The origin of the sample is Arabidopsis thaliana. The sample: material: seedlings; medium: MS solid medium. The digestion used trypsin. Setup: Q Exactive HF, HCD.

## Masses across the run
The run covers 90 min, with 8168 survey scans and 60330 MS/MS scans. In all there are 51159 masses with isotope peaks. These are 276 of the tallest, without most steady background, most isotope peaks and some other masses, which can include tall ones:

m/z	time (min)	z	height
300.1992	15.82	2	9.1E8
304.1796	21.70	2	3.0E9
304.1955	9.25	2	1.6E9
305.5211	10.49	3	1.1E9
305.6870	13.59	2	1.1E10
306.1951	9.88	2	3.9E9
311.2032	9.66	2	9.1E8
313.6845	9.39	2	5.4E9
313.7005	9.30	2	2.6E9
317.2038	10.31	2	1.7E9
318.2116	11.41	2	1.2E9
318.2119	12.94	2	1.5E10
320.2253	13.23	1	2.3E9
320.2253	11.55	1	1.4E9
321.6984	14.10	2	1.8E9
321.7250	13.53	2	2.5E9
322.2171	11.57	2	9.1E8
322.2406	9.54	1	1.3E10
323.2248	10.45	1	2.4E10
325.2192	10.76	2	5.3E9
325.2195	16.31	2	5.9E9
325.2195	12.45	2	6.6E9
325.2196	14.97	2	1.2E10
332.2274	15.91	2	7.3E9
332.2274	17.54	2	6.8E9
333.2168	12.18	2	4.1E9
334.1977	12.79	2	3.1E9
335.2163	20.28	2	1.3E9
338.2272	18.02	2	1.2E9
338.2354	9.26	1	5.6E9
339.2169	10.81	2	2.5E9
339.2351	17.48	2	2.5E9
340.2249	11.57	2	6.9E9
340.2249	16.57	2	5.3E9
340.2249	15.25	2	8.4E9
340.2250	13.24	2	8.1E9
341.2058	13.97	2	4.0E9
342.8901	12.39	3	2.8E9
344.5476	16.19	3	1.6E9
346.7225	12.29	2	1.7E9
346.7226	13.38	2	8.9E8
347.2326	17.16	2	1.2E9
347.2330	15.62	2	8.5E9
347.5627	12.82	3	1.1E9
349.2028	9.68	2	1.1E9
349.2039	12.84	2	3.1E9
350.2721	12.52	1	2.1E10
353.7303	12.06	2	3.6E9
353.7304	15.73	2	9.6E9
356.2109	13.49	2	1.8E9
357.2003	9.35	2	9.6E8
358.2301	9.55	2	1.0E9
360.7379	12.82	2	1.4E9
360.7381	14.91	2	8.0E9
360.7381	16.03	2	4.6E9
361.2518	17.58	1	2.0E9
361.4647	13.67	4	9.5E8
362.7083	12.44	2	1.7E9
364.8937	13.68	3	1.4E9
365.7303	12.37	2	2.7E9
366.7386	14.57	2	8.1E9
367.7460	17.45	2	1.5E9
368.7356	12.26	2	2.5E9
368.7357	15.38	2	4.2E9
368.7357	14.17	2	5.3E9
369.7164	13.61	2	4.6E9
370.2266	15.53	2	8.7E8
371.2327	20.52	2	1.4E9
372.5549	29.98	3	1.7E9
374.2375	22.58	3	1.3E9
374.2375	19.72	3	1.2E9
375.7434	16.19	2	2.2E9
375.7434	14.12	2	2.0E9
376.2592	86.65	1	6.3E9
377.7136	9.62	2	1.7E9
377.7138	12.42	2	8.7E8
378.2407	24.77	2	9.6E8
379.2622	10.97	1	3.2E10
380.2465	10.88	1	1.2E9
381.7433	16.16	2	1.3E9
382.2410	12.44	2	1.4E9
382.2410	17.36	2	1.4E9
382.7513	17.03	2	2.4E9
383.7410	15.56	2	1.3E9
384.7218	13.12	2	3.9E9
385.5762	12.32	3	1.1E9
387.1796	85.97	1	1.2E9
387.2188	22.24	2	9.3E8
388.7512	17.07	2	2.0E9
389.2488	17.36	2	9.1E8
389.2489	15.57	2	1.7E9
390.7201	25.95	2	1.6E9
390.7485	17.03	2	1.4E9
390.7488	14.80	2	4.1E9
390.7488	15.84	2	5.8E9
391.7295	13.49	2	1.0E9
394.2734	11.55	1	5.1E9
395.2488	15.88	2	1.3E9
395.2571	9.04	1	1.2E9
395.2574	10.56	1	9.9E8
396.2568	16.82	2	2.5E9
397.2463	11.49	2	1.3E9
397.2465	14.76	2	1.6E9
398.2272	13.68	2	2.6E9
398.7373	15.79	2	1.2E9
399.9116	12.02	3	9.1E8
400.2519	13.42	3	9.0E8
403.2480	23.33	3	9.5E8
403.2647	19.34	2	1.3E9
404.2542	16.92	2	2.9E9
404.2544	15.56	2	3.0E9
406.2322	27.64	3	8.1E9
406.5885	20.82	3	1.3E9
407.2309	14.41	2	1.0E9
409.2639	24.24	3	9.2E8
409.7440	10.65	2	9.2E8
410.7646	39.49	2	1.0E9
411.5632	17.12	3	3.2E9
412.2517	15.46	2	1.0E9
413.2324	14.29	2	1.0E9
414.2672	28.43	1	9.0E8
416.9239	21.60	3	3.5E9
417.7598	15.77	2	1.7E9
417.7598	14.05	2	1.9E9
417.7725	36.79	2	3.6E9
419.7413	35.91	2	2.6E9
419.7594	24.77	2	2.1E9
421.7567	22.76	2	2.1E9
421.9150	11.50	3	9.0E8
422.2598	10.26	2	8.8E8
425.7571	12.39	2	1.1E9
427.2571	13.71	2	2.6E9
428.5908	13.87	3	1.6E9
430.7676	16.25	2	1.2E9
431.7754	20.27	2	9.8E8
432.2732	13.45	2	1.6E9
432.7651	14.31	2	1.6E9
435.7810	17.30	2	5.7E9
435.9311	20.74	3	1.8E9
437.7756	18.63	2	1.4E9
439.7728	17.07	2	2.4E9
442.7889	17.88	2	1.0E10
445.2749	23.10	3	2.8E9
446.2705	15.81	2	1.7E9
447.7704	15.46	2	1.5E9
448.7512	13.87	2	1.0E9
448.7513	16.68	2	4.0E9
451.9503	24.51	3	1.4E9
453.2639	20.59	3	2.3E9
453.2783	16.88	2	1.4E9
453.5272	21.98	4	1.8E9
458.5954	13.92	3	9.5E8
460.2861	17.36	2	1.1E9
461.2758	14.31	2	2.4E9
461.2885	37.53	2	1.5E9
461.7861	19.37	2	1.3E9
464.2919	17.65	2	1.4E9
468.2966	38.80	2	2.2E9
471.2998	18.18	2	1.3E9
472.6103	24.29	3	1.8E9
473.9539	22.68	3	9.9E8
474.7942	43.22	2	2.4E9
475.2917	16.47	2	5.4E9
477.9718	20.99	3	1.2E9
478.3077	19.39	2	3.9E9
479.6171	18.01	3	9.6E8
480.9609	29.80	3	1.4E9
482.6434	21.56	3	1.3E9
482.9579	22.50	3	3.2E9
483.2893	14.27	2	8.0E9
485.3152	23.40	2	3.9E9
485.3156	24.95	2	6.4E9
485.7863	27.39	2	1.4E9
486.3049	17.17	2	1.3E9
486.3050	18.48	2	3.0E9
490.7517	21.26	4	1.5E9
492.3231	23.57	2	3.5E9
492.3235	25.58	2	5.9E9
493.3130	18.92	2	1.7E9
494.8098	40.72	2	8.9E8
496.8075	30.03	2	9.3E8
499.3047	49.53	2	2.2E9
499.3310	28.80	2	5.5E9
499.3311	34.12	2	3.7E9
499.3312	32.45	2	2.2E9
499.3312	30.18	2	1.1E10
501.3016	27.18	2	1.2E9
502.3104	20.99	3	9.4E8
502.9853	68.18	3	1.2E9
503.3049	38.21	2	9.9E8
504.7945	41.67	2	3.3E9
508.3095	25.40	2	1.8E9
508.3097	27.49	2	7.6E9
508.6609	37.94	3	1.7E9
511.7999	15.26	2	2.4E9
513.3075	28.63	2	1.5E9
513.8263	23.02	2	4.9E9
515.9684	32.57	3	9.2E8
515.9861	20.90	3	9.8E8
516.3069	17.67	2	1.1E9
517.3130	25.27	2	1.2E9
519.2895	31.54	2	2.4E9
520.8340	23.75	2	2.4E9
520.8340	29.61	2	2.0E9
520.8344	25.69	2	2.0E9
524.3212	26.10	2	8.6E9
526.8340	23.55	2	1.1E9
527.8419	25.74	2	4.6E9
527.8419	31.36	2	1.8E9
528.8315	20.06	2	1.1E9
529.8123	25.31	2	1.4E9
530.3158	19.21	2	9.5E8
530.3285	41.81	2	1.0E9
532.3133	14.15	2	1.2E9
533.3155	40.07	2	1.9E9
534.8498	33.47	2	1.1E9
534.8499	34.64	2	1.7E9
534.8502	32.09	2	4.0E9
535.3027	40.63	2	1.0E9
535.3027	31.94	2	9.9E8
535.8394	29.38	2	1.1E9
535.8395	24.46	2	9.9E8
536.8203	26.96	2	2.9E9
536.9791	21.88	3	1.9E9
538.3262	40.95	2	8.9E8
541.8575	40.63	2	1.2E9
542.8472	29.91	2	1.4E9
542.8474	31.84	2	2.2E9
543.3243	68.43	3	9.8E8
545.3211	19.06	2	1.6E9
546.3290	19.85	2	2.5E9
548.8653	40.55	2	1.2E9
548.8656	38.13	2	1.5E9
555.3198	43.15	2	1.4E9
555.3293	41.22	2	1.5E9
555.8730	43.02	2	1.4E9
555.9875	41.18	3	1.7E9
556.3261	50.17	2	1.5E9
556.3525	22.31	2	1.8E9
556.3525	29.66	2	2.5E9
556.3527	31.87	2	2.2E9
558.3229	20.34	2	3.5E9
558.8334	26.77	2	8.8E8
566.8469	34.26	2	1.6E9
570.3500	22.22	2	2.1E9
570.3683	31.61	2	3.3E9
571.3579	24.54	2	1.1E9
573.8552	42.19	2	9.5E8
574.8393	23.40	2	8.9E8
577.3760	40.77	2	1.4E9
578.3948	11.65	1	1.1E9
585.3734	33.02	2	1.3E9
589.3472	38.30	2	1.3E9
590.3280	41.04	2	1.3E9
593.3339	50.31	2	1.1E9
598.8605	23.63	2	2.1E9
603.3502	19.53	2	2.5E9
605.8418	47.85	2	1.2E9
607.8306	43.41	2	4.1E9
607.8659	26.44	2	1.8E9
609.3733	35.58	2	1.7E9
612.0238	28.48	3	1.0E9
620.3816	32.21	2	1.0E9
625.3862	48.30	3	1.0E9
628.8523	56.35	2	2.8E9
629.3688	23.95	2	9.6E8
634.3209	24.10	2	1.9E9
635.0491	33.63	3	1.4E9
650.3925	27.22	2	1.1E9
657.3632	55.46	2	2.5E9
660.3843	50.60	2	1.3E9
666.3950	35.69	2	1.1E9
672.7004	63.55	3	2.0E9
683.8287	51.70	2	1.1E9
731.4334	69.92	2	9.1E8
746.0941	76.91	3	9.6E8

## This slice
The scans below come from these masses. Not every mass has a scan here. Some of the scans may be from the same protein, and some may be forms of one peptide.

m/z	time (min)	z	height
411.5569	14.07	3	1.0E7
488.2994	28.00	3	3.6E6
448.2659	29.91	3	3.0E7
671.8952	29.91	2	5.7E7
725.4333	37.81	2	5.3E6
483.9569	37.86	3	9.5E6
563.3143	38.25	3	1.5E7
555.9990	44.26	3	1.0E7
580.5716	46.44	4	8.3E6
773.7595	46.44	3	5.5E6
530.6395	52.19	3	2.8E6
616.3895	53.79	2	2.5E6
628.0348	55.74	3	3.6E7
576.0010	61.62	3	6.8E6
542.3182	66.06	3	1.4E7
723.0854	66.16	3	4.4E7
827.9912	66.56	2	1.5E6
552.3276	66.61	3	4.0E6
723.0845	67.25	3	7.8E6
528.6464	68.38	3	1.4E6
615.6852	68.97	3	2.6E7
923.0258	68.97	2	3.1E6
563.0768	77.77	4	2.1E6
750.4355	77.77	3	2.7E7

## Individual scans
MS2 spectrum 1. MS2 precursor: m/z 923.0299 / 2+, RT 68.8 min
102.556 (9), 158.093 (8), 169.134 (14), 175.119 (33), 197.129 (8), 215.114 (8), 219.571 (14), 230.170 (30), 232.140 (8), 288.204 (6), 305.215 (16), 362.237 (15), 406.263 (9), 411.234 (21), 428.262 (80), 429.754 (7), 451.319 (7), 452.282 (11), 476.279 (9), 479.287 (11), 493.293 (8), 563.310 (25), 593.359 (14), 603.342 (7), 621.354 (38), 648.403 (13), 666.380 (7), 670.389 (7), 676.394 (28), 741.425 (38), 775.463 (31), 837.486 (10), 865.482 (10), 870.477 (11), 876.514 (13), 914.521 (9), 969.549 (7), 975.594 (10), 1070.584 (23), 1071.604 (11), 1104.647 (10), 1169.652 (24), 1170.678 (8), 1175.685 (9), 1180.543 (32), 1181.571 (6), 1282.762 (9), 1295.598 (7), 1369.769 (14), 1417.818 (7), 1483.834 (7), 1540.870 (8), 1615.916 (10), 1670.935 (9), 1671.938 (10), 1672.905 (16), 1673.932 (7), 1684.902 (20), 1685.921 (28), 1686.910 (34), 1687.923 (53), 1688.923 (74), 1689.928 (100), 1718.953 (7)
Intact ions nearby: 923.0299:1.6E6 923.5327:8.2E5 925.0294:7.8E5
Top candidate: (+304.21)-GNSIVTVEALEPVGR
Match probability: 0.90
Protein: Probable small nuclear ribonucleoprotein G (At2g23930, O82221)
Peaks accounted for: 175.119 [y1 +R], 232.140 [y2 +G], 428.262 [y4 +PV], 670.389 [y6 +LE], 741.425 [y7 +A], 870.477 [y8 +E], 1070.584 [y10 +TV], 1169.652 [y11 +V], 1369.769 [y13 +SI], 362.237 [b1 +(+304.21)-G], 476.279 [b2 +N], 563.310 [b3 +S], 676.394 [b4 +I], 775.463 [b5 +V], 876.514 [b6 +T], 1670.935 [b14], 158.093 [y1-NH3], 215.114 [y2-NH3], 411.234 [y4-NH3], 648.403 [a4], 914.521 [prec-NH3 2+], 305.215 [intact tag], 1671.938 [b14 13C]

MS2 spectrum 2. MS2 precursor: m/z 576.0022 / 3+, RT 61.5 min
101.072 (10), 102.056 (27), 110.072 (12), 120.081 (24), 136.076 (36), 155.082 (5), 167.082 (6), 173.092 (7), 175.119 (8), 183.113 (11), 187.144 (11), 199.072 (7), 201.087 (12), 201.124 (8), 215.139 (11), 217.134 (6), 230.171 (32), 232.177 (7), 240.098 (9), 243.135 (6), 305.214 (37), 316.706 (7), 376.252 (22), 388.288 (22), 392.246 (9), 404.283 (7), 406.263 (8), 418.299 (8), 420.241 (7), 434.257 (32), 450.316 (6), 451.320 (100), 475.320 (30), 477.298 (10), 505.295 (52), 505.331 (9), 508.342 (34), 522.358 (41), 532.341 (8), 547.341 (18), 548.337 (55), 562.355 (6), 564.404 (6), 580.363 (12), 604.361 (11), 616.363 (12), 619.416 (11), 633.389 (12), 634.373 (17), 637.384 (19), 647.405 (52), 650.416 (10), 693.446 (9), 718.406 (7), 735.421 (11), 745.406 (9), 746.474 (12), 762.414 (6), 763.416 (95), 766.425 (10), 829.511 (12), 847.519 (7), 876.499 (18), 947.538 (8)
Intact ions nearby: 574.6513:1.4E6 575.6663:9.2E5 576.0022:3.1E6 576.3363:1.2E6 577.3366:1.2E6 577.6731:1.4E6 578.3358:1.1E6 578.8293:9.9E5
Top candidate: (+304.21)-ELSEIAEQAK(+304.21)
Match probability: 0.99
Protein: ATPase 2, plasma membrane-type (AHA2, P19456) (or a close relative)
Peaks accounted for: 451.320 [y1 +K(+304.21)], 522.358 [y2 +A], 650.416 [y3 +Q], 434.257 [b1 +(+304.21)-E], 547.341 [b2 +L], 634.373 [b3 +S], 763.416 [b4 +E], 876.499 [b5 +I], 947.538 [b6 +A], 505.331 [y2-NH3], 633.389 [y3-NH3], 616.363 [b3-H2O], 745.406 [b4-H2O], 406.263 [a1], 735.421 [a4], 101.072 [imm Q], 102.056 [imm E], 305.214 [intact tag]

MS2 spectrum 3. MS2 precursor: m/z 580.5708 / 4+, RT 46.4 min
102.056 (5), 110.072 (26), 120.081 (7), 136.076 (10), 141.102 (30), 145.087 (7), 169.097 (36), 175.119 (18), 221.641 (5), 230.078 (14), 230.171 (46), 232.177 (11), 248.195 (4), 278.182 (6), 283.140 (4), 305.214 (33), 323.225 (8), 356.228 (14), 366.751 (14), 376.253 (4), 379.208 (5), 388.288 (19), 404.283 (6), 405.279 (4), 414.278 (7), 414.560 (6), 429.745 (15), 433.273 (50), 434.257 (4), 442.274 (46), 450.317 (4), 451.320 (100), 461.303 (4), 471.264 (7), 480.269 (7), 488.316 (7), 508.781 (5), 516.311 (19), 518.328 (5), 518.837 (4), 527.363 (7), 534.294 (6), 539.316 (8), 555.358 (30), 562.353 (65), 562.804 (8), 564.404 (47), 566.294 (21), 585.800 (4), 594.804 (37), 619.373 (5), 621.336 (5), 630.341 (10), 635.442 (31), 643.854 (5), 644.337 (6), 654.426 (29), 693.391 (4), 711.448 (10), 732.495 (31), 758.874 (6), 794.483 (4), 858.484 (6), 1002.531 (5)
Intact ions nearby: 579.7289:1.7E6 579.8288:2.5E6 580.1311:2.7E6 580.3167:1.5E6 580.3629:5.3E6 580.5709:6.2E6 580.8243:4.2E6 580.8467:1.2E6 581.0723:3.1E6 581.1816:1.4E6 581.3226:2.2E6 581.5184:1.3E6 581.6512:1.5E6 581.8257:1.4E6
Top candidate: (+304.21)-HIVGM(+15.99)TGDGVNDAPALK(+304.21)
Match probability: 0.99
Protein: ATPase 2, plasma membrane-type (AHA2, P19456) (or a close relative)
Peaks accounted for: 451.320 [y1 +K(+304.21)], 564.404 [y2 +L], 635.442 [y3 +A], 732.495 [y4 +P], 366.751 [y4 2+], 442.274 [b1 +(+304.21)-H], 221.641 [b1 2+], 555.358 [b2 +I], 278.182 [b2 2+], 654.426 [b3 +V], 711.448 [b4 +G], 356.228 [b4 2+], 858.484 [b5 +M(+15.99)], 429.745 [b5 2+], 480.269 [b6 2+ +T], 508.781 [b7 2+ +G], 566.294 [b8 2+ +D], 594.804 [b9 2+ +G], 644.337 [b10 2+ +V], 758.874 [b12 2+ +ND], 643.854 [y10-NH3 2+], 794.483 [b5-CH4SO], 471.264 [b6-H2O 2+], 585.800 [b9-H2O 2+], 414.278 [a1], 527.363 [a2], 141.102 [internal AP-CO], 169.097 [internal AP], 230.078 [internal ND], 110.072 [imm H], 305.214 [intact tag]

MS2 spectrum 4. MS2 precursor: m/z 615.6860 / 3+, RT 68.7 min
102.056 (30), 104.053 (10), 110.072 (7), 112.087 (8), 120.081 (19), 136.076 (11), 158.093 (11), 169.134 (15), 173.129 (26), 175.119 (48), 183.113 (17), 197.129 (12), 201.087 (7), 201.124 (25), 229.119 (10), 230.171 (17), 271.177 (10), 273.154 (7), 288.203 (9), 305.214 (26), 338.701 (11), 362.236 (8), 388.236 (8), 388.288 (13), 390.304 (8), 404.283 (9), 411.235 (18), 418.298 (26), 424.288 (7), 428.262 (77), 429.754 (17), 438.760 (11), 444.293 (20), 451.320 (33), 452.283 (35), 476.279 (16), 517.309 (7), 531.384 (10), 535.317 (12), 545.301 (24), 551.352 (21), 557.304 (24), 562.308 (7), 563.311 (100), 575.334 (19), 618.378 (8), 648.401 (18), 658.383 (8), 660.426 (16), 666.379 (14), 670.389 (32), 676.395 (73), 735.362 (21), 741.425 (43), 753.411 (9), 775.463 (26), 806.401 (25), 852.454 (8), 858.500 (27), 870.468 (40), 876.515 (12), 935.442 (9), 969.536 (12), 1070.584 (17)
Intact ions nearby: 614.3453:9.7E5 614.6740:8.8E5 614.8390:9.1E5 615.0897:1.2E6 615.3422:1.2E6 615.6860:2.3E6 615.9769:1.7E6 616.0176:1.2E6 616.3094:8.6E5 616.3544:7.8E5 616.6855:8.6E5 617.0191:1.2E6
Same neutral mass as scan 1, in a different charge state and at about the same time. The peaks in common include that scan's b5, b6, y1, y4, y6, y7, y8 and y10.
Top candidate: (+304.21)-GNSIVTVEALEPVGR
Match probability: 0.99
Protein: Probable small nuclear ribonucleoprotein G (At2g23930, O82221)
Peaks accounted for: 175.119 [y1 +R], 428.262 [y4 +PVG], 557.304 [y5 +E], 670.389 [y6 +L], 741.425 [y7 +A], 870.468 [y8 +E], 969.536 [y9 +V], 1070.584 [y10 +T], 362.236 [b1 +(+304.21)-G], 476.279 [b2 +N], 563.311 [b3 +S], 676.395 [b4 +I], 775.463 [b5 +V], 876.515 [b6 +T], 158.093 [y1-NH3], 411.235 [y4-NH3], 852.454 [y8-H2O], 545.301 [b3-H2O], 658.383 [b4-H2O], 858.500 [b6-H2O], 535.317 [a3], 648.401 [a4], 169.134 [internal PV-CO], 173.129 [internal SI-CO], 183.113 [internal SI-H2O], 197.129 [internal PV], 201.087 [internal EA], 201.124 [internal SI], 229.119 [internal VE], 102.056 [imm E], 112.087 [imm R-NH3], 305.214 [intact tag]

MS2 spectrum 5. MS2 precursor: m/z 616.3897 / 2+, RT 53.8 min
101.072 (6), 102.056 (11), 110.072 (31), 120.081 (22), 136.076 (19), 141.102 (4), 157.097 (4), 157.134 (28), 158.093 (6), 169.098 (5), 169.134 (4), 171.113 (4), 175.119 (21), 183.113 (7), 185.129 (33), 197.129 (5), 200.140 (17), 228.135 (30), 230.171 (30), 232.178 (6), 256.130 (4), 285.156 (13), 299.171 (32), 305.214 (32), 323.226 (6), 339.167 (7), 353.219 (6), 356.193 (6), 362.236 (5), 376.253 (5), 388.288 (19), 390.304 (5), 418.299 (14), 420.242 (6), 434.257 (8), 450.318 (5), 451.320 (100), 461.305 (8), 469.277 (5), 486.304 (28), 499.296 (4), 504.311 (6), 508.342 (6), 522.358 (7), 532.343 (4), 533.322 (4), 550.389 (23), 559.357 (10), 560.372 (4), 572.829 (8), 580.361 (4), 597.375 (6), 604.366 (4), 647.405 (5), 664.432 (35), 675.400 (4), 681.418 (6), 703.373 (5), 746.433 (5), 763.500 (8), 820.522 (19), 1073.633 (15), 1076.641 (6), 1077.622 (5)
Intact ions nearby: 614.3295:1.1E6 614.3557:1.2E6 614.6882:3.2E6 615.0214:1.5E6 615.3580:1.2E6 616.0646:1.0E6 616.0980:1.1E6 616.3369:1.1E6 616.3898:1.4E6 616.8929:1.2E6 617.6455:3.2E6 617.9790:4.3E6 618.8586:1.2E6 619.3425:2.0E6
Top candidate: ALNLGVNVK(+304.21)
Match probability: 0.99
Protein: ATPase 2, plasma membrane-type (AHA2, P19456) (or a close relative)
Peaks accounted for: 451.320 [y1 +K(+304.21)], 550.389 [y2 +V], 664.432 [y3 +N], 763.500 [y4 +V], 820.522 [y5 +G], 185.129 [b2 +AL], 299.171 [b3 +N], 469.277 [b5 +LG], 647.405 [y3-NH3], 157.134 [a2], 285.156 [internal NLG], 305.214 [intact tag]

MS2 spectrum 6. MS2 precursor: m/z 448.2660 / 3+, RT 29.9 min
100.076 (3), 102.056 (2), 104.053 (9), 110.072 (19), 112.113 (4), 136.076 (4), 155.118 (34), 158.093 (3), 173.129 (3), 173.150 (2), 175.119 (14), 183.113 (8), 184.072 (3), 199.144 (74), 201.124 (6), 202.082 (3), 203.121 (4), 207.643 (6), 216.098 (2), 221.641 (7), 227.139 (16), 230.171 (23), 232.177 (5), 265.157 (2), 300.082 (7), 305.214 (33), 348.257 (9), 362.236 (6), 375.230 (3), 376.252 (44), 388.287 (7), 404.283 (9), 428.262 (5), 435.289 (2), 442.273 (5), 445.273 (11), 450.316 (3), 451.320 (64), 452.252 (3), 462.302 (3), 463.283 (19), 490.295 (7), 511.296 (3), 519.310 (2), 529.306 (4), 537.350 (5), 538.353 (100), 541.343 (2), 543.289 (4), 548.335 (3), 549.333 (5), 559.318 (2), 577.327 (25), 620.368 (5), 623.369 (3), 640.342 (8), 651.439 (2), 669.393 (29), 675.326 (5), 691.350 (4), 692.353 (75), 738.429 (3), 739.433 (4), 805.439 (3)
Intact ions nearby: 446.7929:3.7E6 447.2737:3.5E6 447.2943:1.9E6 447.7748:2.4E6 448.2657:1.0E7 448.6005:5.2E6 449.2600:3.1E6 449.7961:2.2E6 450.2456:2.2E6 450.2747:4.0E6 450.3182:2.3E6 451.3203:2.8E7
Top candidate: (+304.21)-ASNDLSK(+304.21)
Match probability: 0.99
Protein: ATPase 2, plasma membrane-type (AHA2, P19456)
Peaks accounted for: 451.320 [y1 +K(+304.21)], 538.353 [y2 +S], 651.439 [y3 +L], 376.252 [b1 +(+304.21)-A], 463.283 [b2 +S], 577.327 [b3 +N], 692.353 [b4 +D], 805.439 [b5 +L], 445.273 [b2-H2O], 559.318 [b3-H2O], 675.326 [b4-NH3], 348.257 [a1], 435.289 [a2], 549.333 [a3], 173.129 [internal LS-CO], 183.113 [internal LS-H2O], 184.072 [internal SN-H2O], 201.124 [internal LS], 202.082 [internal SN], 305.214 [intact tag]

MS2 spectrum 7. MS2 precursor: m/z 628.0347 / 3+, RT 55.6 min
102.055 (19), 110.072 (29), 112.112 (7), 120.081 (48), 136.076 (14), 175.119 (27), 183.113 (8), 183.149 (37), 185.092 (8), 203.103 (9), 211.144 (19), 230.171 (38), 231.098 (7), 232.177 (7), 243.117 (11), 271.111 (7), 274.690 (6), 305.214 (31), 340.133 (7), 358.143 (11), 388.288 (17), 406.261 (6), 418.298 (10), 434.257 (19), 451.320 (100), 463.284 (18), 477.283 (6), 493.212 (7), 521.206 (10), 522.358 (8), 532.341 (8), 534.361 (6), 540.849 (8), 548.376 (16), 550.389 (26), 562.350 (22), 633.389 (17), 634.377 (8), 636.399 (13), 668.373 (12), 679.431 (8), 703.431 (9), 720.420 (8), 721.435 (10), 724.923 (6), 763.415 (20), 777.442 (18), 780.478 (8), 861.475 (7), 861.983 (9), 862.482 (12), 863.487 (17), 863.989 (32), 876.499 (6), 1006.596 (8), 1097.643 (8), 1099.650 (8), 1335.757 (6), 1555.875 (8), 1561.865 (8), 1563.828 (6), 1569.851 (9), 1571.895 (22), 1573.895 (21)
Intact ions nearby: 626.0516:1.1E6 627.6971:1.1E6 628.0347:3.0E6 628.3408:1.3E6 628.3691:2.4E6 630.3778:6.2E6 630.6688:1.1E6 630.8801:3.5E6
Compared with scan 2, this peptide measures about 156.10 Da heavier. Recurring here: that scan's b1, b3, b4 and b5.
Top candidate: (+304.21)-ELSEIAEQAK(+304.21)R
Match probability: 0.90
Protein: ATPase 2, plasma membrane-type (AHA2, P19456) (or a close relative)
Peaks accounted for: 175.119 [y1 +R], 1006.596 [y6], 1335.757 [y9 +SEI], 724.923 [y10 2+ +L], 434.257 [b1 +(+304.21)-E], 634.377 [b3 +LS], 763.415 [b4 +E], 876.499 [b5 +I], 406.261 [a1], 102.055 [imm E], 305.214 [intact tag]

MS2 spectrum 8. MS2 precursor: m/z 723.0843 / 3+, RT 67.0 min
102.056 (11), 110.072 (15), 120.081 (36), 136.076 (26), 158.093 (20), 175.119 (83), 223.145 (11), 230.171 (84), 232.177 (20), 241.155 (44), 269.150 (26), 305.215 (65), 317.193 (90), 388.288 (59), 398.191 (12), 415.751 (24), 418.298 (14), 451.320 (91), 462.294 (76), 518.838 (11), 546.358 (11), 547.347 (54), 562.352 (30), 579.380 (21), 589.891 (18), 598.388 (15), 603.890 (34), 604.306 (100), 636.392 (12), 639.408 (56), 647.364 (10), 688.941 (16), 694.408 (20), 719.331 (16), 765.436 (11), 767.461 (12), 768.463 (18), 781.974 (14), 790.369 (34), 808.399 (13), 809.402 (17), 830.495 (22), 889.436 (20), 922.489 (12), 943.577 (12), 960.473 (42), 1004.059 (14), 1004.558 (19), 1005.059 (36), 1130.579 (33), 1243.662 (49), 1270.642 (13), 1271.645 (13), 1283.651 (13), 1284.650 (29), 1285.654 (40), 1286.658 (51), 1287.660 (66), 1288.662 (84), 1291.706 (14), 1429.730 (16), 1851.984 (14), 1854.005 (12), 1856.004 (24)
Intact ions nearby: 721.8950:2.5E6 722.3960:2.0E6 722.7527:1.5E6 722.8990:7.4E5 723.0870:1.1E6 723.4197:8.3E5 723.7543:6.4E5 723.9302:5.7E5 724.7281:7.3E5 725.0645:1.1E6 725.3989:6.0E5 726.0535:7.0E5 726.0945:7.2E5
Top candidate: (+304.21)-K(+304.21)ADIGIAVADATDAAR picked at isotope +1
Match probability: 0.99
Protein: ATPase 2, plasma membrane-type (AHA2, P19456) (or a close relative)
Peaks accounted for: 175.119 [y1 +R], 317.193 [y3 +AA], 604.306 [y6 +ATD], 719.331 [y7 +D], 790.369 [y8 +A], 889.436 [y9 +V], 960.473 [y10 +A], 1130.579 [y12 +GI], 1243.662 [y13 +I], 1429.730 [y15 +AD], 462.294 [b3 2+ +(+304.21)-K(+304.21)AD], 518.838 [b4 2+ +I], 547.347 [b5 2+ +G], 603.890 [b6 2+ +I], 639.408 [b7 2+ +A], 688.941 [b8 2+ +V], 781.974 [b10 2+ +AD], 158.093 [y1-NH3], 305.215 [intact tag]

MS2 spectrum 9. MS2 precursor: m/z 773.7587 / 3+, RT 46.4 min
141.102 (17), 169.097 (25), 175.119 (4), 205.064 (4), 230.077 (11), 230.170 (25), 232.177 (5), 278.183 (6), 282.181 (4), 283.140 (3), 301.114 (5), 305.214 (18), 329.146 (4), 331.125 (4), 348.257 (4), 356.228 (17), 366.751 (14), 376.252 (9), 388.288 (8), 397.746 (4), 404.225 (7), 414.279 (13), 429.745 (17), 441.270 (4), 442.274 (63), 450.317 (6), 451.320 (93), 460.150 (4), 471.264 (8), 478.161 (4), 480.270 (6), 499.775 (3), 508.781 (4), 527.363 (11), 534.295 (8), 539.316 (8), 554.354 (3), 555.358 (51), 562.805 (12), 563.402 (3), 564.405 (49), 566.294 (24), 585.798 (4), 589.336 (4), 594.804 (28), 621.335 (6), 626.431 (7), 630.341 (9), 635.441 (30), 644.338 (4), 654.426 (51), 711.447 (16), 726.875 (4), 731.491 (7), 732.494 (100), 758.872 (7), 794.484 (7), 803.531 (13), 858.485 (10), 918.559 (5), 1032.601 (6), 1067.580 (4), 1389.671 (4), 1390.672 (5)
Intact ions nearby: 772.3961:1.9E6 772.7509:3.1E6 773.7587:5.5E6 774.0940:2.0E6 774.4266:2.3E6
Same neutral mass as scan 3, in a different charge state and at about the same time. The peaks in common include that scan's b9 2+, b10 2+, b12 2+, y1, y2, y3, y4 and y4 2+.
Top candidate: (+304.21)-HIVGM(+15.99)TGDGVNDAPALK(+304.21)
Match probability: 0.99
Protein: ATPase 2, plasma membrane-type (AHA2, P19456) (or a close relative)
Peaks accounted for: 451.320 [y1 +K(+304.21)], 564.405 [y2 +L], 635.441 [y3 +A], 732.494 [y4 +P], 366.751 [y4 2+], 803.531 [y5 +A], 918.559 [y6 +D], 1032.601 [y7 +N], 442.274 [b1 +(+304.21)-H], 555.358 [b2 +I], 278.183 [b2 2+], 654.426 [b3 +V], 711.447 [b4 +G], 356.228 [b4 2+], 858.485 [b5 +M(+15.99)], 429.745 [b5 2+], 480.270 [b6 2+ +T], 508.781 [b7 2+ +G], 566.294 [b8 2+ +D], 594.804 [b9 2+ +G], 644.338 [b10 2+ +V], 758.872 [b12 2+ +ND], 794.484 [b5-CH4SO], 471.264 [b6-H2O 2+], 499.775 [b7-H2O 2+], 1067.580 [b8-CH4SO], 585.798 [b9-H2O 2+], 414.279 [a1], 527.363 [a2], 626.431 [a3], 141.102 [internal AP-CO], 169.097 [internal AP], 205.064 [internal GM(+15.99)], 230.077 [internal ND], 282.181 [internal PAL], 301.114 [internal NDA], 329.146 [internal VND], 331.125 [internal TGDG], 305.214 [intact tag]

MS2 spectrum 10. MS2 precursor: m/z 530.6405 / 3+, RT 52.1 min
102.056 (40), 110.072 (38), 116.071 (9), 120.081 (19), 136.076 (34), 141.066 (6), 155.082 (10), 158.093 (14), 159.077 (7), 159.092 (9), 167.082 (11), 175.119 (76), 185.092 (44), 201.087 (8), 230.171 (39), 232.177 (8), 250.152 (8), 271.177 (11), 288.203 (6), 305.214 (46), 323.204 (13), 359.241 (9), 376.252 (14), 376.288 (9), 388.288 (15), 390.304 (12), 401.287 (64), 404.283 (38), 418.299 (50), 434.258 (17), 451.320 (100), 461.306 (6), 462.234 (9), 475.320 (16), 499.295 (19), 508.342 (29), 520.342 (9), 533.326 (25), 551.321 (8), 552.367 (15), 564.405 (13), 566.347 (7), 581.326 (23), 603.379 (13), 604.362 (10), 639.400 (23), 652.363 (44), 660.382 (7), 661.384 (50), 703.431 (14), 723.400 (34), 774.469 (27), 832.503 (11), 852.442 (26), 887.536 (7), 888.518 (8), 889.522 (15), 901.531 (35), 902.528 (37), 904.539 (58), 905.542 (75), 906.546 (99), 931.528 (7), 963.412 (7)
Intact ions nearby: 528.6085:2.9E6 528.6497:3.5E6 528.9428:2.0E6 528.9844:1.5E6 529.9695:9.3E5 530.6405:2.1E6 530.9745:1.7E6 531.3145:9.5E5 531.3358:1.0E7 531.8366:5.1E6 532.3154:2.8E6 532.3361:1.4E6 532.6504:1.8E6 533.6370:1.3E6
Top candidate: (+304.21)-EFAAEVSTK(+304.21)
Match probability: 0.99
Protein: Uncharacterized protein T6L1.21 (T6L1.21, Q9CAA2)
Peaks accounted for: 451.320 [y1 +K(+304.21)], 552.367 [y2 +T], 639.400 [y3 +S], 434.258 [b1 +(+304.21)-E], 581.326 [b2 +F], 652.363 [b3 +A], 723.400 [b4 +A], 852.442 [b5 +E], 102.056 [imm E], 120.081 [imm F], 305.214 [intact tag]

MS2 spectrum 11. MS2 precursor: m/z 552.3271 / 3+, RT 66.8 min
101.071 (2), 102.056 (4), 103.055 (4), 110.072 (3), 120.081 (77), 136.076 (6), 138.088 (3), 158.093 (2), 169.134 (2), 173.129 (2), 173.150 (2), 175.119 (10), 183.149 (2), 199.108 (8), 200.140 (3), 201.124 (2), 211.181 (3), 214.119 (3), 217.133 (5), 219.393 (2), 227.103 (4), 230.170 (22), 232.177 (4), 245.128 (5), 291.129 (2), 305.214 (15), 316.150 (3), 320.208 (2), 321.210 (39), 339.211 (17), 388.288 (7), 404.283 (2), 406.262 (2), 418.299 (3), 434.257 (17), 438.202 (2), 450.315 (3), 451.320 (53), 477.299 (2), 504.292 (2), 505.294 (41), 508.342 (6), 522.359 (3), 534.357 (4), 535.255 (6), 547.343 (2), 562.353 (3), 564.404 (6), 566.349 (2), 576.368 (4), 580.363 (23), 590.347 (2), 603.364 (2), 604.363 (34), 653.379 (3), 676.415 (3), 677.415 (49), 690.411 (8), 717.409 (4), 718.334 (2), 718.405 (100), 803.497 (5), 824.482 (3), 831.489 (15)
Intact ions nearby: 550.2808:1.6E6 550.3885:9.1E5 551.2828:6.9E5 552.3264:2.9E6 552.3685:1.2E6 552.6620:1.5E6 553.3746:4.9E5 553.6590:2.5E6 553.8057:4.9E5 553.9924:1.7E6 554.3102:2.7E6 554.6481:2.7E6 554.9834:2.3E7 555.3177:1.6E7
Top candidate: (+304.21)-EAVNIFPEK(+304.21)
Match probability: 0.99
Protein: ATPase 2, plasma membrane-type (AHA2, P19456)
Peaks accounted for: 451.320 [y1 +K(+304.21)], 580.363 [y2 +E], 677.415 [y3 +P], 339.211 [y3 2+], 824.482 [y4 +F], 434.257 [b1 +(+304.21)-E], 505.294 [b2 +A], 604.363 [b3 +V], 718.405 [b4 +N], 831.489 [b5 +I], 562.353 [y2-H2O], 406.262 [a1], 477.299 [a2], 576.368 [a3], 690.411 [a4], 803.497 [a5], 199.108 [internal PE-CO], 214.119 [internal VN], 217.133 [internal FP-CO], 227.103 [internal PE], 245.128 [internal FP], 102.056 [imm E], 120.081 [imm F], 305.214 [intact tag]

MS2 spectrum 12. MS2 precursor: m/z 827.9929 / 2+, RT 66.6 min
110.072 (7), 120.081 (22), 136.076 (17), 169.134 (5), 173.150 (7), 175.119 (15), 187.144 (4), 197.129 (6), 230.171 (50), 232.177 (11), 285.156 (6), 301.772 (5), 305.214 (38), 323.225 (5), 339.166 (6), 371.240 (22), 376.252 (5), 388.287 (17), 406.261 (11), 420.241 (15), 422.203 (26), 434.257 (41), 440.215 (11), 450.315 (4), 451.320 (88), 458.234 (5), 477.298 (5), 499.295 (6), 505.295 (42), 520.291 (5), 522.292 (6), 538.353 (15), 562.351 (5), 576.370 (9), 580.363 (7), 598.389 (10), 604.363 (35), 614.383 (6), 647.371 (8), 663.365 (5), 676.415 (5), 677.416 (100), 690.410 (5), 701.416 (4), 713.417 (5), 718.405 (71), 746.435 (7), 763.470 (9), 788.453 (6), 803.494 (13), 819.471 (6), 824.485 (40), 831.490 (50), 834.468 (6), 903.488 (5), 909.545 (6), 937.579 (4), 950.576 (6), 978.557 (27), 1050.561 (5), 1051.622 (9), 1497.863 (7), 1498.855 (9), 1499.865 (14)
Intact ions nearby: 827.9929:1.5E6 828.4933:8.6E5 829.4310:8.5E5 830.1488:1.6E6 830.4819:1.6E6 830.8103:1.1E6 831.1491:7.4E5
Same neutral mass as scan 11, in a different charge state and at about the same time. Shared peaks include scan 11's b2, b3, b4, b5, y1, y2, y3 and y4.
Top candidate: (+304.21)-EAVNIFPEK(+304.21)
Match probability: 0.90
Protein: ATPase 2, plasma membrane-type (AHA2, P19456)
Peaks accounted for: 451.320 [y1 +K(+304.21)], 580.363 [y2 +E], 677.416 [y3 +P], 824.485 [y4 +F], 434.257 [b1 +(+304.21)-E], 505.295 [b2 +A], 604.363 [b3 +V], 718.405 [b4 +N], 831.490 [b5 +I], 978.557 [b6 +F], 562.351 [y2-H2O], 406.261 [a1], 477.298 [a2], 576.370 [a3], 690.410 [a4], 803.494 [a5], 819.471 [prec-NH3 2+], 285.156 [internal AVN], 120.081 [imm F], 305.214 [intact tag]

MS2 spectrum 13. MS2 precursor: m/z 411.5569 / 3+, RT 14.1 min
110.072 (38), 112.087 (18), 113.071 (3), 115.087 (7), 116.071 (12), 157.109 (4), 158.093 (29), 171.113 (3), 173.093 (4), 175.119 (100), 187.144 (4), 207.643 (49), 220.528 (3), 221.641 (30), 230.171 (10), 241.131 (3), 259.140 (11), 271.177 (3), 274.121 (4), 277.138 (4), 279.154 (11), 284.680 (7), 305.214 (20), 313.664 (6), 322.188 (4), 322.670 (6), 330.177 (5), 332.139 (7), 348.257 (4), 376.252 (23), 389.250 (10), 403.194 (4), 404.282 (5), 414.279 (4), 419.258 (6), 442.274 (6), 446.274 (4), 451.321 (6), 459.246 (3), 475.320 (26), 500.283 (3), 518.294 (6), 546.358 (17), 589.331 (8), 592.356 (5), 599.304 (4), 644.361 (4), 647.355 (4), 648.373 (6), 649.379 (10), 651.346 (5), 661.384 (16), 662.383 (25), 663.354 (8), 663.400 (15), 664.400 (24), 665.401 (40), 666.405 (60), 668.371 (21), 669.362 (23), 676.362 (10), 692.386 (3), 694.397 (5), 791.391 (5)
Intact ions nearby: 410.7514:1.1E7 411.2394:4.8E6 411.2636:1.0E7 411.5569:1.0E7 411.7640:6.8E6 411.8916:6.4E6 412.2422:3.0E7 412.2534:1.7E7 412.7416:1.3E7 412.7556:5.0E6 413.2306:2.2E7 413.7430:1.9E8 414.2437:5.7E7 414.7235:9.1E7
Top candidate: (+304.21)-HDSAETIR
Match probability: 0.99
Protein: ATPase 2, plasma membrane-type (AHA2, P19456) (or a close relative)
Peaks accounted for: 175.119 [y1 +R], 389.250 [y3 +TI], 518.294 [y4 +E], 589.331 [y5 +A], 676.362 [y6 +S], 791.391 [y7 +D], 442.274 [b1 +(+304.21)-H], 221.641 [b1 2+], 279.154 [b2 2+ +D], 322.670 [b3 2+ +S], 157.109 [y1-H2O], 158.093 [y1-NH3], 271.177 [y2-NH3], 500.283 [y4-H2O], 313.664 [b3-H2O 2+], 414.279 [a1], 110.072 [imm H], 112.087 [imm R-NH3], 305.214 [intact tag]

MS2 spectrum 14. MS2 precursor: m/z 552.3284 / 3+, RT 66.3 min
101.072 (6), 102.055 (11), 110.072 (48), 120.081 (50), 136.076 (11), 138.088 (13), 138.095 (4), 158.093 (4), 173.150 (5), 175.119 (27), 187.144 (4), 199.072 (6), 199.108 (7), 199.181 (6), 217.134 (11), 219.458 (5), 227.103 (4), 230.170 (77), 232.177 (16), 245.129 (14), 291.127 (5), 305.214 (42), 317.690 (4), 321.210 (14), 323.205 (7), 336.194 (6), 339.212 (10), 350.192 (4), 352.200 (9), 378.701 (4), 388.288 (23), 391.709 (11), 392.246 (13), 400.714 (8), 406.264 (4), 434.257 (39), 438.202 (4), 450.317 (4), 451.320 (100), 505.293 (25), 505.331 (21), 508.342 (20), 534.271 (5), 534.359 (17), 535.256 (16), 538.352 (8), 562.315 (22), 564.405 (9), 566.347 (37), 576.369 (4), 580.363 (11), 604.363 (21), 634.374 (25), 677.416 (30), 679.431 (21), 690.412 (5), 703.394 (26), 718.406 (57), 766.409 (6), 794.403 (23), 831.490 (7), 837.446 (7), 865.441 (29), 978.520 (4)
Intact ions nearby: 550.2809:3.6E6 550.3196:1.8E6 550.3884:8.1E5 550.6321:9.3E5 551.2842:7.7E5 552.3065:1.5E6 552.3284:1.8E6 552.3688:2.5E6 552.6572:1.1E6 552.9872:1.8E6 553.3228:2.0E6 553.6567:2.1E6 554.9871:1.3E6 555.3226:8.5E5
Same precursor as scan 11. Recurring here: that scan's b2, b3, b4, b5, y1, y2, y3 and y3 2+.
Top candidate: (+304.21)-EAVNIFPEK(+304.21)
Match probability: 0.99
Protein: ATPase 2, plasma membrane-type (AHA2, P19456)
Peaks accounted for: 451.320 [y1 +K(+304.21)], 580.363 [y2 +E], 677.416 [y3 +P], 339.212 [y3 2+], 434.257 [b1 +(+304.21)-E], 505.293 [b2 +A], 604.363 [b3 +V], 718.406 [b4 +N], 831.490 [b5 +I], 406.264 [a1], 576.369 [a3], 690.412 [a4], 102.055 [imm E], 120.081 [imm F], 305.214 [intact tag]
Looks chimeric with: (+304.21)-SIEC(+57.02)AIIDK(+304.21) (3+), giving 505.331 [b2], 566.347 [y2], 634.374 [b3], 679.431 [y3], 794.403 [b4], 865.441 [b5], 978.520 [b6]

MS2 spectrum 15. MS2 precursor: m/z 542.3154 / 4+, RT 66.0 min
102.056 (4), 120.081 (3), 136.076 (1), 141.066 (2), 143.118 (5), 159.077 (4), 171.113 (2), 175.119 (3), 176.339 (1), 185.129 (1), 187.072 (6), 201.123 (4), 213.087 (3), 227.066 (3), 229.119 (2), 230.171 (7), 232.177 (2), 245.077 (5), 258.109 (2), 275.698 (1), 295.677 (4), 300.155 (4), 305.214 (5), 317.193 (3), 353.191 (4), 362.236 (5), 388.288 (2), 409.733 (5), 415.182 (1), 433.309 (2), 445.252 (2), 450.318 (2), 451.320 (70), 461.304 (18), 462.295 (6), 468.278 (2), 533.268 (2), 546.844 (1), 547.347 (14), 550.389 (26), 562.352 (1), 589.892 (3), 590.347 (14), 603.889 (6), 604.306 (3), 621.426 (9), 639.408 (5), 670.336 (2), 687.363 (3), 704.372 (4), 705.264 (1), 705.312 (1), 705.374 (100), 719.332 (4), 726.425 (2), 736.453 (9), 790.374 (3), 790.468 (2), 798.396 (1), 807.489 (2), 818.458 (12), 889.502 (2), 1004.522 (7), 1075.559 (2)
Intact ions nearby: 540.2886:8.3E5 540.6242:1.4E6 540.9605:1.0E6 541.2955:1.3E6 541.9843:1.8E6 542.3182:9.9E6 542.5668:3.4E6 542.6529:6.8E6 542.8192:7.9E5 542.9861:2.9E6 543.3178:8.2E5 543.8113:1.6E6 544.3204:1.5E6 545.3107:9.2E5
Top candidate: (+304.21)-K(+304.21)ADIGIAVADATDAAR
Match probability: 0.90
Protein: ATPase 2, plasma membrane-type (AHA2, P19456) (or a close relative)
Peaks accounted for: 175.119 [y1 +R], 317.193 [y3 +AA], 533.268 [y5 +TD], 604.306 [y6 +A], 719.332 [y7 +D], 790.374 [y8 +A], 462.295 [b3 2+ +(+304.21)-K(+304.21)AD], 547.347 [b5 2+ +IG], 603.889 [b6 2+ +I], 639.408 [b7 2+ +A], 305.214 [intact tag]
Looks chimeric with: (+304.21)-GVEDLADAVK(+304.21) (3+), giving 451.320 [y1], 461.304 [b2], 550.389 [y2], 590.347 [b3], 621.426 [y3], 705.374 [b4], 736.453 [y4], 807.489 [y5], 818.458 [b5], 889.502 [b6], 1004.522 [b7], 1075.559 [b8]

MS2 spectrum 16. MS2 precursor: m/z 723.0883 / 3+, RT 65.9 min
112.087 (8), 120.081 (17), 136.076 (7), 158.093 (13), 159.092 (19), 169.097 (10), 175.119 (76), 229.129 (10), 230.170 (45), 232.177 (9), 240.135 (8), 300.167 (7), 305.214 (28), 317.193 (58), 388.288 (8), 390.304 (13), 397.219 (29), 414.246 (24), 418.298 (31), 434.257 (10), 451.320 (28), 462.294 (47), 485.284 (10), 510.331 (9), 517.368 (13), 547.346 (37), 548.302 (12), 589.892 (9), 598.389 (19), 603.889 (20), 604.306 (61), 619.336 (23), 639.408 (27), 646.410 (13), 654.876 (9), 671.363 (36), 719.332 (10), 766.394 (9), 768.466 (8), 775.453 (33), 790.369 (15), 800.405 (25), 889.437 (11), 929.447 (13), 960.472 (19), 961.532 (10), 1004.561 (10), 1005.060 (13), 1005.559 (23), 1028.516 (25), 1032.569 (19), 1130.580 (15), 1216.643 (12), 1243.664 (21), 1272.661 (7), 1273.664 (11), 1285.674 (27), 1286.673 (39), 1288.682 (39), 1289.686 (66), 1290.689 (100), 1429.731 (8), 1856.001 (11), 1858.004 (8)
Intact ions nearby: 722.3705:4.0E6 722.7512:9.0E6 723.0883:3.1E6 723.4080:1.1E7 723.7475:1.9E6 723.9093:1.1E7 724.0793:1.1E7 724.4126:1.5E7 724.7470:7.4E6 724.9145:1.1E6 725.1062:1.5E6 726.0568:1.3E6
Top candidate: (+304.21)-K(+304.21)ADIGIAVADATDAAR picked at isotope +1
Match probability: 0.99
Protein: ATPase 2, plasma membrane-type (AHA2, P19456) (or a close relative)
Peaks accounted for: 175.119 [y1 +R], 317.193 [y3 +AA], 604.306 [y6 +ATD], 719.332 [y7 +D], 790.369 [y8 +A], 889.437 [y9 +V], 960.472 [y10 +A], 1130.580 [y12 +GI], 1243.664 [y13 +I], 1429.731 [y15 +AD], 462.294 [b3 2+ +(+304.21)-K(+304.21)AD], 547.346 [b5 2+ +IG], 603.889 [b6 2+ +I], 639.408 [b7 2+ +A], 158.093 [y1-NH3], 229.129 [y2-NH3], 300.167 [y3-NH3], 112.087 [imm R-NH3], 305.214 [intact tag]

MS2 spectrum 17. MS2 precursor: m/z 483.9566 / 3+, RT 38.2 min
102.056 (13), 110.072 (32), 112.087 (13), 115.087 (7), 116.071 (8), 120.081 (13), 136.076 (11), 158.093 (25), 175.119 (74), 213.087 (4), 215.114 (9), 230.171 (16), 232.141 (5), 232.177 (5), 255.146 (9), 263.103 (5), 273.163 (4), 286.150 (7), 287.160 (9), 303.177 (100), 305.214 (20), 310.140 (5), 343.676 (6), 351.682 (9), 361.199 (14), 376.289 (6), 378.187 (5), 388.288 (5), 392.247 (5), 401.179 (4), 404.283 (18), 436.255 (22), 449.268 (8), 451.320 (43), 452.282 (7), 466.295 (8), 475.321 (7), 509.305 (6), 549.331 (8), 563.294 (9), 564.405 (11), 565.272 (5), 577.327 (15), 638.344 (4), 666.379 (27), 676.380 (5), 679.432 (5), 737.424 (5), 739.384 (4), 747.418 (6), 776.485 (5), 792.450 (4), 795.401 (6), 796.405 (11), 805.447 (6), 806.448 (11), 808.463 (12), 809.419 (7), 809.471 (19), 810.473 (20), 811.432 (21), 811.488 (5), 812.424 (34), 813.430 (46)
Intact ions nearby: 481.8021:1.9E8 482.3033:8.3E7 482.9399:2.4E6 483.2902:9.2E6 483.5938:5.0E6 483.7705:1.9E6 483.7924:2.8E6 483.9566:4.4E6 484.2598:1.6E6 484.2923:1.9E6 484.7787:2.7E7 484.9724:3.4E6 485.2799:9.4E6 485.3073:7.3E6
Top candidate: (+304.21)-SGQPPDLK(+304.21)
Match probability: 0.90
Protein: Probable small nuclear ribonucleoprotein G (At2g23930, O82221)
Peaks accounted for: 451.320 [y1 +K(+304.21)], 564.405 [y2 +L], 679.432 [y3 +D], 776.485 [y4 +P], 392.247 [b1 +(+304.21)-S], 449.268 [b2 +G], 577.327 [b3 +Q], 549.331 [a3], 305.214 [intact tag]

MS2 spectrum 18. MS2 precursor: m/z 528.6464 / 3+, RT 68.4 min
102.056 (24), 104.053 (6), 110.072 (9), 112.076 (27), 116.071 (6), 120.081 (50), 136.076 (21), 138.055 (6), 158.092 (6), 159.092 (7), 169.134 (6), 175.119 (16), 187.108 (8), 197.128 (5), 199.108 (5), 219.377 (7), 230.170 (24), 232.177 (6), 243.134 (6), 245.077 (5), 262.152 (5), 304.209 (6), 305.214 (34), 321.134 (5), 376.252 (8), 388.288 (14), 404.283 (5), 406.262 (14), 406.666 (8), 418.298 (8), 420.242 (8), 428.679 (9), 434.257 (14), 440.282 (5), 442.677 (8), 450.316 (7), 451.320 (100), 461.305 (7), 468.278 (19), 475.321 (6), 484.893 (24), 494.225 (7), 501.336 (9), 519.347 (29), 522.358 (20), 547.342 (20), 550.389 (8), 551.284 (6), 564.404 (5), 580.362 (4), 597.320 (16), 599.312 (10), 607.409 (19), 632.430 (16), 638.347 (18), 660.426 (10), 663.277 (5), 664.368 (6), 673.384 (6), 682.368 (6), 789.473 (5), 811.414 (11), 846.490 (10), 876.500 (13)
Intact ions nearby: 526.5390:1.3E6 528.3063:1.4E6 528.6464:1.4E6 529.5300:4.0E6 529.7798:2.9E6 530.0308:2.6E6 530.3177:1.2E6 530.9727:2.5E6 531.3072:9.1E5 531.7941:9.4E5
Top candidate: none found

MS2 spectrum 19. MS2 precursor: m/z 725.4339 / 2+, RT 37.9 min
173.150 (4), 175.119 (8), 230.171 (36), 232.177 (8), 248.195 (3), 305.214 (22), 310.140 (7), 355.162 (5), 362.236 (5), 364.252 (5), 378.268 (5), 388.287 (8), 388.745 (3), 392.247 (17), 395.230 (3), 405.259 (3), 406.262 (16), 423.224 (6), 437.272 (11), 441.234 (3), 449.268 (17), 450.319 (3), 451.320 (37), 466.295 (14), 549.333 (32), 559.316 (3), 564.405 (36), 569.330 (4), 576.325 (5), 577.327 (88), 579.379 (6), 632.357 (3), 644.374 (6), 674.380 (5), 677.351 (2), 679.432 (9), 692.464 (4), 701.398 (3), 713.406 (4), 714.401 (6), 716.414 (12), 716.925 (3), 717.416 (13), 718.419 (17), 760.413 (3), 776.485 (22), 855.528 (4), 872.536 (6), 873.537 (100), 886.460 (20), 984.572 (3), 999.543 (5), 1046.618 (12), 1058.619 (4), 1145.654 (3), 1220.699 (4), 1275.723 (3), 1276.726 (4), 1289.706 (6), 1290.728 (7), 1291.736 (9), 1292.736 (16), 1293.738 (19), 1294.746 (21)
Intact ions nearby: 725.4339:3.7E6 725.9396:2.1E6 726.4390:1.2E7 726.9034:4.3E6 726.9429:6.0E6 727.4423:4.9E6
The same neutral mass as scan 17, at another charge and at about the same time. The peaks in common include that scan's b1, b2, b3, y1, y2, y3 and y4.
Top candidate: (+304.21)-SGQPPDLK(+304.21)
Match probability: 0.99
Protein: Probable small nuclear ribonucleoprotein G (At2g23930, O82221)
Peaks accounted for: 451.320 [y1 +K(+304.21)], 564.405 [y2 +L], 679.432 [y3 +D], 776.485 [y4 +P], 388.745 [y4 2+], 873.537 [y5 +P], 437.272 [y5 2+], 1058.619 [y7 +GQ], 392.247 [b1 +(+304.21)-S], 449.268 [b2 +G], 577.327 [b3 +Q], 674.380 [b4 +P], 886.460 [b6 +PD], 999.543 [b7 +L], 855.528 [y5-H2O], 984.572 [y6-NH3], 559.316 [b3-H2O], 364.252 [a1], 549.333 [a3], 716.925 [prec-NH3 2+], 310.140 [internal PPD], 423.224 [internal PPDL], 305.214 [intact tag]

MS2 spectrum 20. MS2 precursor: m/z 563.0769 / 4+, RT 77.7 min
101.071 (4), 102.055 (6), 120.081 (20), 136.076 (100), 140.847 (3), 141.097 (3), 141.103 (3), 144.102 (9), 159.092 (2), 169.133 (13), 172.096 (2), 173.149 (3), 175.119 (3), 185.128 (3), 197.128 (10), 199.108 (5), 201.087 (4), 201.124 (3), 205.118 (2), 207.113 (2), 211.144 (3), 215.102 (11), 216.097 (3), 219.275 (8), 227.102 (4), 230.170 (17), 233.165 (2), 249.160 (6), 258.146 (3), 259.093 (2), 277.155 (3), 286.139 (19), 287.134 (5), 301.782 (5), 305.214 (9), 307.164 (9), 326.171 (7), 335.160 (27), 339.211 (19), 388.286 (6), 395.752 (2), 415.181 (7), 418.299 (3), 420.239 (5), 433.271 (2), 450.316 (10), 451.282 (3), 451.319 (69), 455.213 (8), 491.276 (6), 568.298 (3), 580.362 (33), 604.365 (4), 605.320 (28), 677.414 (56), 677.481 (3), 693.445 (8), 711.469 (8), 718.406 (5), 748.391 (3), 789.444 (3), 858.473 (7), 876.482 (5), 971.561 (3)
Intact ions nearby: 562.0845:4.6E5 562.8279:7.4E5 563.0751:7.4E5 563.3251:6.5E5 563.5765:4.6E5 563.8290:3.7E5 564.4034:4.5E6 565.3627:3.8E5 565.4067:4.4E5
Top candidate: (+304.21)-DANLASIPVEELIEK(+304.21)
Match probability: 0.99
Protein: ATPase 2, plasma membrane-type (AHA2, P19456)
Peaks accounted for: 451.319 [y1 +K(+304.21)], 580.362 [y2 +E], 693.445 [y3 +I], 420.239 [b1 +(+304.21)-D], 491.276 [b2 +A], 605.320 [b3 +N], 718.406 [b4 +L], 789.444 [b5 +A], 876.482 [b6 +S], 858.473 [b6-H2O], 971.561 [b7-H2O], 326.171 [internal PVE], 455.213 [internal PVEE], 568.298 [internal PVEEL], 102.055 [imm E], 305.214 [intact tag]

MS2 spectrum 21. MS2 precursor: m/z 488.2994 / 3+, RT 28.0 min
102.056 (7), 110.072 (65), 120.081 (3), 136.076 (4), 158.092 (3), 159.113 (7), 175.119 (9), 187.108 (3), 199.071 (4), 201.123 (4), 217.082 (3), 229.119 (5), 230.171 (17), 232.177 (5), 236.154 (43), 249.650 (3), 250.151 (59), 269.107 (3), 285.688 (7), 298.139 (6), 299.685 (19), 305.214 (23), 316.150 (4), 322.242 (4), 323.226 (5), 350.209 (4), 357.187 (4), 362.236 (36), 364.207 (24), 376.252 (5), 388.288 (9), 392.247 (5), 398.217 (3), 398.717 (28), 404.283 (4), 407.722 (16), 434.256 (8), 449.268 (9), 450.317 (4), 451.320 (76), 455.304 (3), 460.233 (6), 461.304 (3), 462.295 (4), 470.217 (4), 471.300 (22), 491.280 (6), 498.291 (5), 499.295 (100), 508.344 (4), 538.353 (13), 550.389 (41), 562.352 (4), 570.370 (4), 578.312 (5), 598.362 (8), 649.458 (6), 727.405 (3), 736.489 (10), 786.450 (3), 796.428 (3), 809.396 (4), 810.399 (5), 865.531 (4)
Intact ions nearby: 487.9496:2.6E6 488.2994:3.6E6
Top candidate: (+304.21)-GHVESVVK(+304.21)
Match probability: 0.99
Protein: ATPase 2, plasma membrane-type (AHA2, P19456) (or a close relative)
Peaks accounted for: 451.320 [y1 +K(+304.21)], 550.389 [y2 +V], 649.458 [y3 +V], 736.489 [y4 +S], 865.531 [y5 +E], 362.236 [b1 +(+304.21)-G], 499.295 [b2 +H], 250.151 [b2 2+], 598.362 [b3 +V], 299.685 [b3 2+], 727.405 [b4 +E], 364.207 [b4 2+], 407.722 [b5 2+ +S], 796.428 [b5-H2O], 398.717 [b5-H2O 2+], 471.300 [a2], 570.370 [a3], 159.113 [internal SV-CO], 187.108 [internal SV], 199.071 [internal ES-H2O], 201.123 [internal VE-CO], 217.082 [internal ES], 229.119 [internal VE], 298.139 [internal VES-H2O], 316.150 [internal VES], 102.056 [imm E], 110.072 [imm H], 305.214 [intact tag]

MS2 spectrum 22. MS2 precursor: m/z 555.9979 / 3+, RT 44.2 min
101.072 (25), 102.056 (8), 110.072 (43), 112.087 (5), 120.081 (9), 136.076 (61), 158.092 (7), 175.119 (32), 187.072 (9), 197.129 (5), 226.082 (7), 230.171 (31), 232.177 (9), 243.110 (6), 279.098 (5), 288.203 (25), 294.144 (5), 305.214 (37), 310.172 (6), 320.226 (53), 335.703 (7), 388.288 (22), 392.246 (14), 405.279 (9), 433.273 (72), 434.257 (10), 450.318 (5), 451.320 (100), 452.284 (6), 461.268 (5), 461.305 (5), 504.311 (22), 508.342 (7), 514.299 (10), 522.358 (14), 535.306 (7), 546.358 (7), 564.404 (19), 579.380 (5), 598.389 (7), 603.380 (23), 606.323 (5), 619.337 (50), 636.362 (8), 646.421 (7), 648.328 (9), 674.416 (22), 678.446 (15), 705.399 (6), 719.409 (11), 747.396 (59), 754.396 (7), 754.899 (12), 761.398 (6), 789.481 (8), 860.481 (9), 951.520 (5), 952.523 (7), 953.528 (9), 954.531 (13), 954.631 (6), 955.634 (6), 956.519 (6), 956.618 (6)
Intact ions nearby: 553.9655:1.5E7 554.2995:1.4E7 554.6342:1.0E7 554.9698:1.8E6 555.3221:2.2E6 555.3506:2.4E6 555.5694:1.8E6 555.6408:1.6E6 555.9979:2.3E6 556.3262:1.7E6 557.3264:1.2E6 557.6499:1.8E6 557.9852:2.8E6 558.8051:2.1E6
Top candidate: (+304.21)-QADQIQNIK(+304.21)
Match probability: 0.99
Protein: Uncharacterized protein T6L1.21 (T6L1.21, Q9CAA2)
Peaks accounted for: 451.320 [y1 +K(+304.21)], 564.404 [y2 +I], 678.446 [y3 +N], 433.273 [b1 +(+304.21)-Q], 504.311 [b2 +A], 619.337 [b3 +D], 747.396 [b4 +Q], 860.481 [b5 +I], 789.481 [y4-NH3], 405.279 [a1], 101.072 [imm Q], 305.214 [intact tag]

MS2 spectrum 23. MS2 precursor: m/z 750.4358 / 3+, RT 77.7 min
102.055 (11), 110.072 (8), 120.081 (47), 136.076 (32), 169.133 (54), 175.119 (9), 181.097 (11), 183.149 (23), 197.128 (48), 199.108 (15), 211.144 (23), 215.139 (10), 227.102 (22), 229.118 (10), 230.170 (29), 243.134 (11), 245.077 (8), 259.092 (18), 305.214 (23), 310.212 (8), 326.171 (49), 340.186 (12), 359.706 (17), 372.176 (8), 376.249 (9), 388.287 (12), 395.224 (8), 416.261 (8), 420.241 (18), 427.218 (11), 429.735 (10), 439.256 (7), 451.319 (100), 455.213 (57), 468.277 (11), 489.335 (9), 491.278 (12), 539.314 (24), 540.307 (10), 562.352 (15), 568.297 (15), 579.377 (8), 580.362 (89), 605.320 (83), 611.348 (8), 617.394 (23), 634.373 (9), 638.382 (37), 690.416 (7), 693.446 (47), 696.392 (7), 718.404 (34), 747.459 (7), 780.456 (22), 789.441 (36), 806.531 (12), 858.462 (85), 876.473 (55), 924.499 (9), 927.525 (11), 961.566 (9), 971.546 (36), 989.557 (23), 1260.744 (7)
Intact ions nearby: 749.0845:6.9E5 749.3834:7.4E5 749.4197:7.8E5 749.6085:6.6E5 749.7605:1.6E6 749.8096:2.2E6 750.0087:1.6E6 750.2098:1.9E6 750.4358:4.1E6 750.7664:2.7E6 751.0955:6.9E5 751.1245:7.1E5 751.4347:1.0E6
The same neutral mass as scan 20, in a different charge state and at about the same time. The peaks in common include that scan's b2, b3, b4, b5, b6, y1, y2 and y3.
Top candidate: (+304.21)-DANLASIPVEELIEK(+304.21)
Match probability: 0.99
Protein: ATPase 2, plasma membrane-type (AHA2, P19456)
Peaks accounted for: 451.319 [y1 +K(+304.21)], 580.362 [y2 +E], 693.446 [y3 +I], 806.531 [y4 +L], 1260.744 [y8], 420.241 [b1 +(+304.21)-D], 491.278 [b2 +A], 605.320 [b3 +N], 718.404 [b4 +L], 789.441 [b5 +A], 876.473 [b6 +S], 989.557 [b7 +I], 562.352 [y2-H2O], 858.462 [b6-H2O], 971.546 [b7-H2O], 961.566 [a7], 169.133 [internal PV-CO], 183.149 [internal IP-CO], 197.128 [internal PV], 211.144 [internal IP], 215.139 [internal EL-CO], 229.118 [internal VE], 243.134 [internal EL], 259.092 [internal EE], 310.212 [internal IPV], 326.171 [internal PVE], 372.176 [internal EEL], 439.256 [internal IPVE], 455.213 [internal PVEE], 568.297 [internal PVEEL], 102.055 [imm E], 305.214 [intact tag]

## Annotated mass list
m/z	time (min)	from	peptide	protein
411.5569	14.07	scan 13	(+304.21)-HDSAETIR	AHA2 (or a close relative)
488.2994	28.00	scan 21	(+304.21)-GHVESVVK(+304.21)	AHA2 (or a close relative)
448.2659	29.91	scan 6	(+304.21)-ASNDLSK(+304.21)	AHA2
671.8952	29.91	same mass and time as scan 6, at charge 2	(+304.21)-ASNDLSK(+304.21)	AHA2
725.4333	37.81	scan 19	(+304.21)-SGQPPDLK(+304.21)	At2g23930
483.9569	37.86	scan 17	(+304.21)-SGQPPDLK(+304.21)	At2g23930
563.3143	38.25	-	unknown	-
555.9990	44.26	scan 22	(+304.21)-QADQIQNIK(+304.21)	T6L1.21
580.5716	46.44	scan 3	(+304.21)-HIVGM(+15.99)TGDGVNDAPALK(+304.21)	AHA2 (or a close relative)
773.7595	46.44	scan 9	(+304.21)-HIVGM(+15.99)TGDGVNDAPALK(+304.21)	AHA2 (or a close relative)
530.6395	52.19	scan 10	(+304.21)-EFAAEVSTK(+304.21)	T6L1.21
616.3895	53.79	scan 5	ALNLGVNVK(+304.21)	AHA2 (or a close relative)
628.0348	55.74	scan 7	(+304.21)-ELSEIAEQAK(+304.21)R	AHA2 (or a close relative)
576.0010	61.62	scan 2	(+304.21)-ELSEIAEQAK(+304.21)	AHA2 (or a close relative)
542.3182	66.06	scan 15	(+304.21)-K(+304.21)ADIGIAVADATDAAR	AHA2 (or a close relative)
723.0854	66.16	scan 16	(+304.21)-K(+304.21)ADIGIAVADATDAAR picked at isotope +1	AHA2 (or a close relative)
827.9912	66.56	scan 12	(+304.21)-EAVNIFPEK(+304.21)	AHA2
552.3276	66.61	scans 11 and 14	(+304.21)-EAVNIFPEK(+304.21)	AHA2
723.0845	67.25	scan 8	(+304.21)-K(+304.21)ADIGIAVADATDAAR picked at isotope +1	AHA2 (or a close relative)
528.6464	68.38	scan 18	unknown	-
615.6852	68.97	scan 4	(+304.21)-GNSIVTVEALEPVGR	At2g23930
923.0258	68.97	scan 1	(+304.21)-GNSIVTVEALEPVGR	At2g23930
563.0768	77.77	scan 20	(+304.21)-DANLASIPVEELIEK(+304.21)	AHA2
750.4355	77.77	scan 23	(+304.21)-DANLASIPVEELIEK(+304.21)	AHA2

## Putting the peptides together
- Scans 1, 4, 17 and 19: 2 peptides of Probable small nuclear ribonucleoprotein G (At2g23930, O82221). These scans cover residues 4-11 and 64-78 of its 80 residues.
- Scans 2, 3, 5, 6, 7, 8, 9, 11, 12, 13, 14, 15, 16, 20, 21 and 23: 10 peptides of ATPase 2, plasma membrane-type (AHA2, P19456). These scans cover residues 435-441, 491-498, 500-508, 543-557, 581-613, 889-897, 902-912 and 927-934 of its 948 residues. 7 of the peptides could also come from a close relative.
- Scans 10 and 22: 2 peptides of Uncharacterized protein T6L1.21 (T6L1.21, Q9CAA2). These scans cover residues 71-79 and 90-98 of its 320 residues.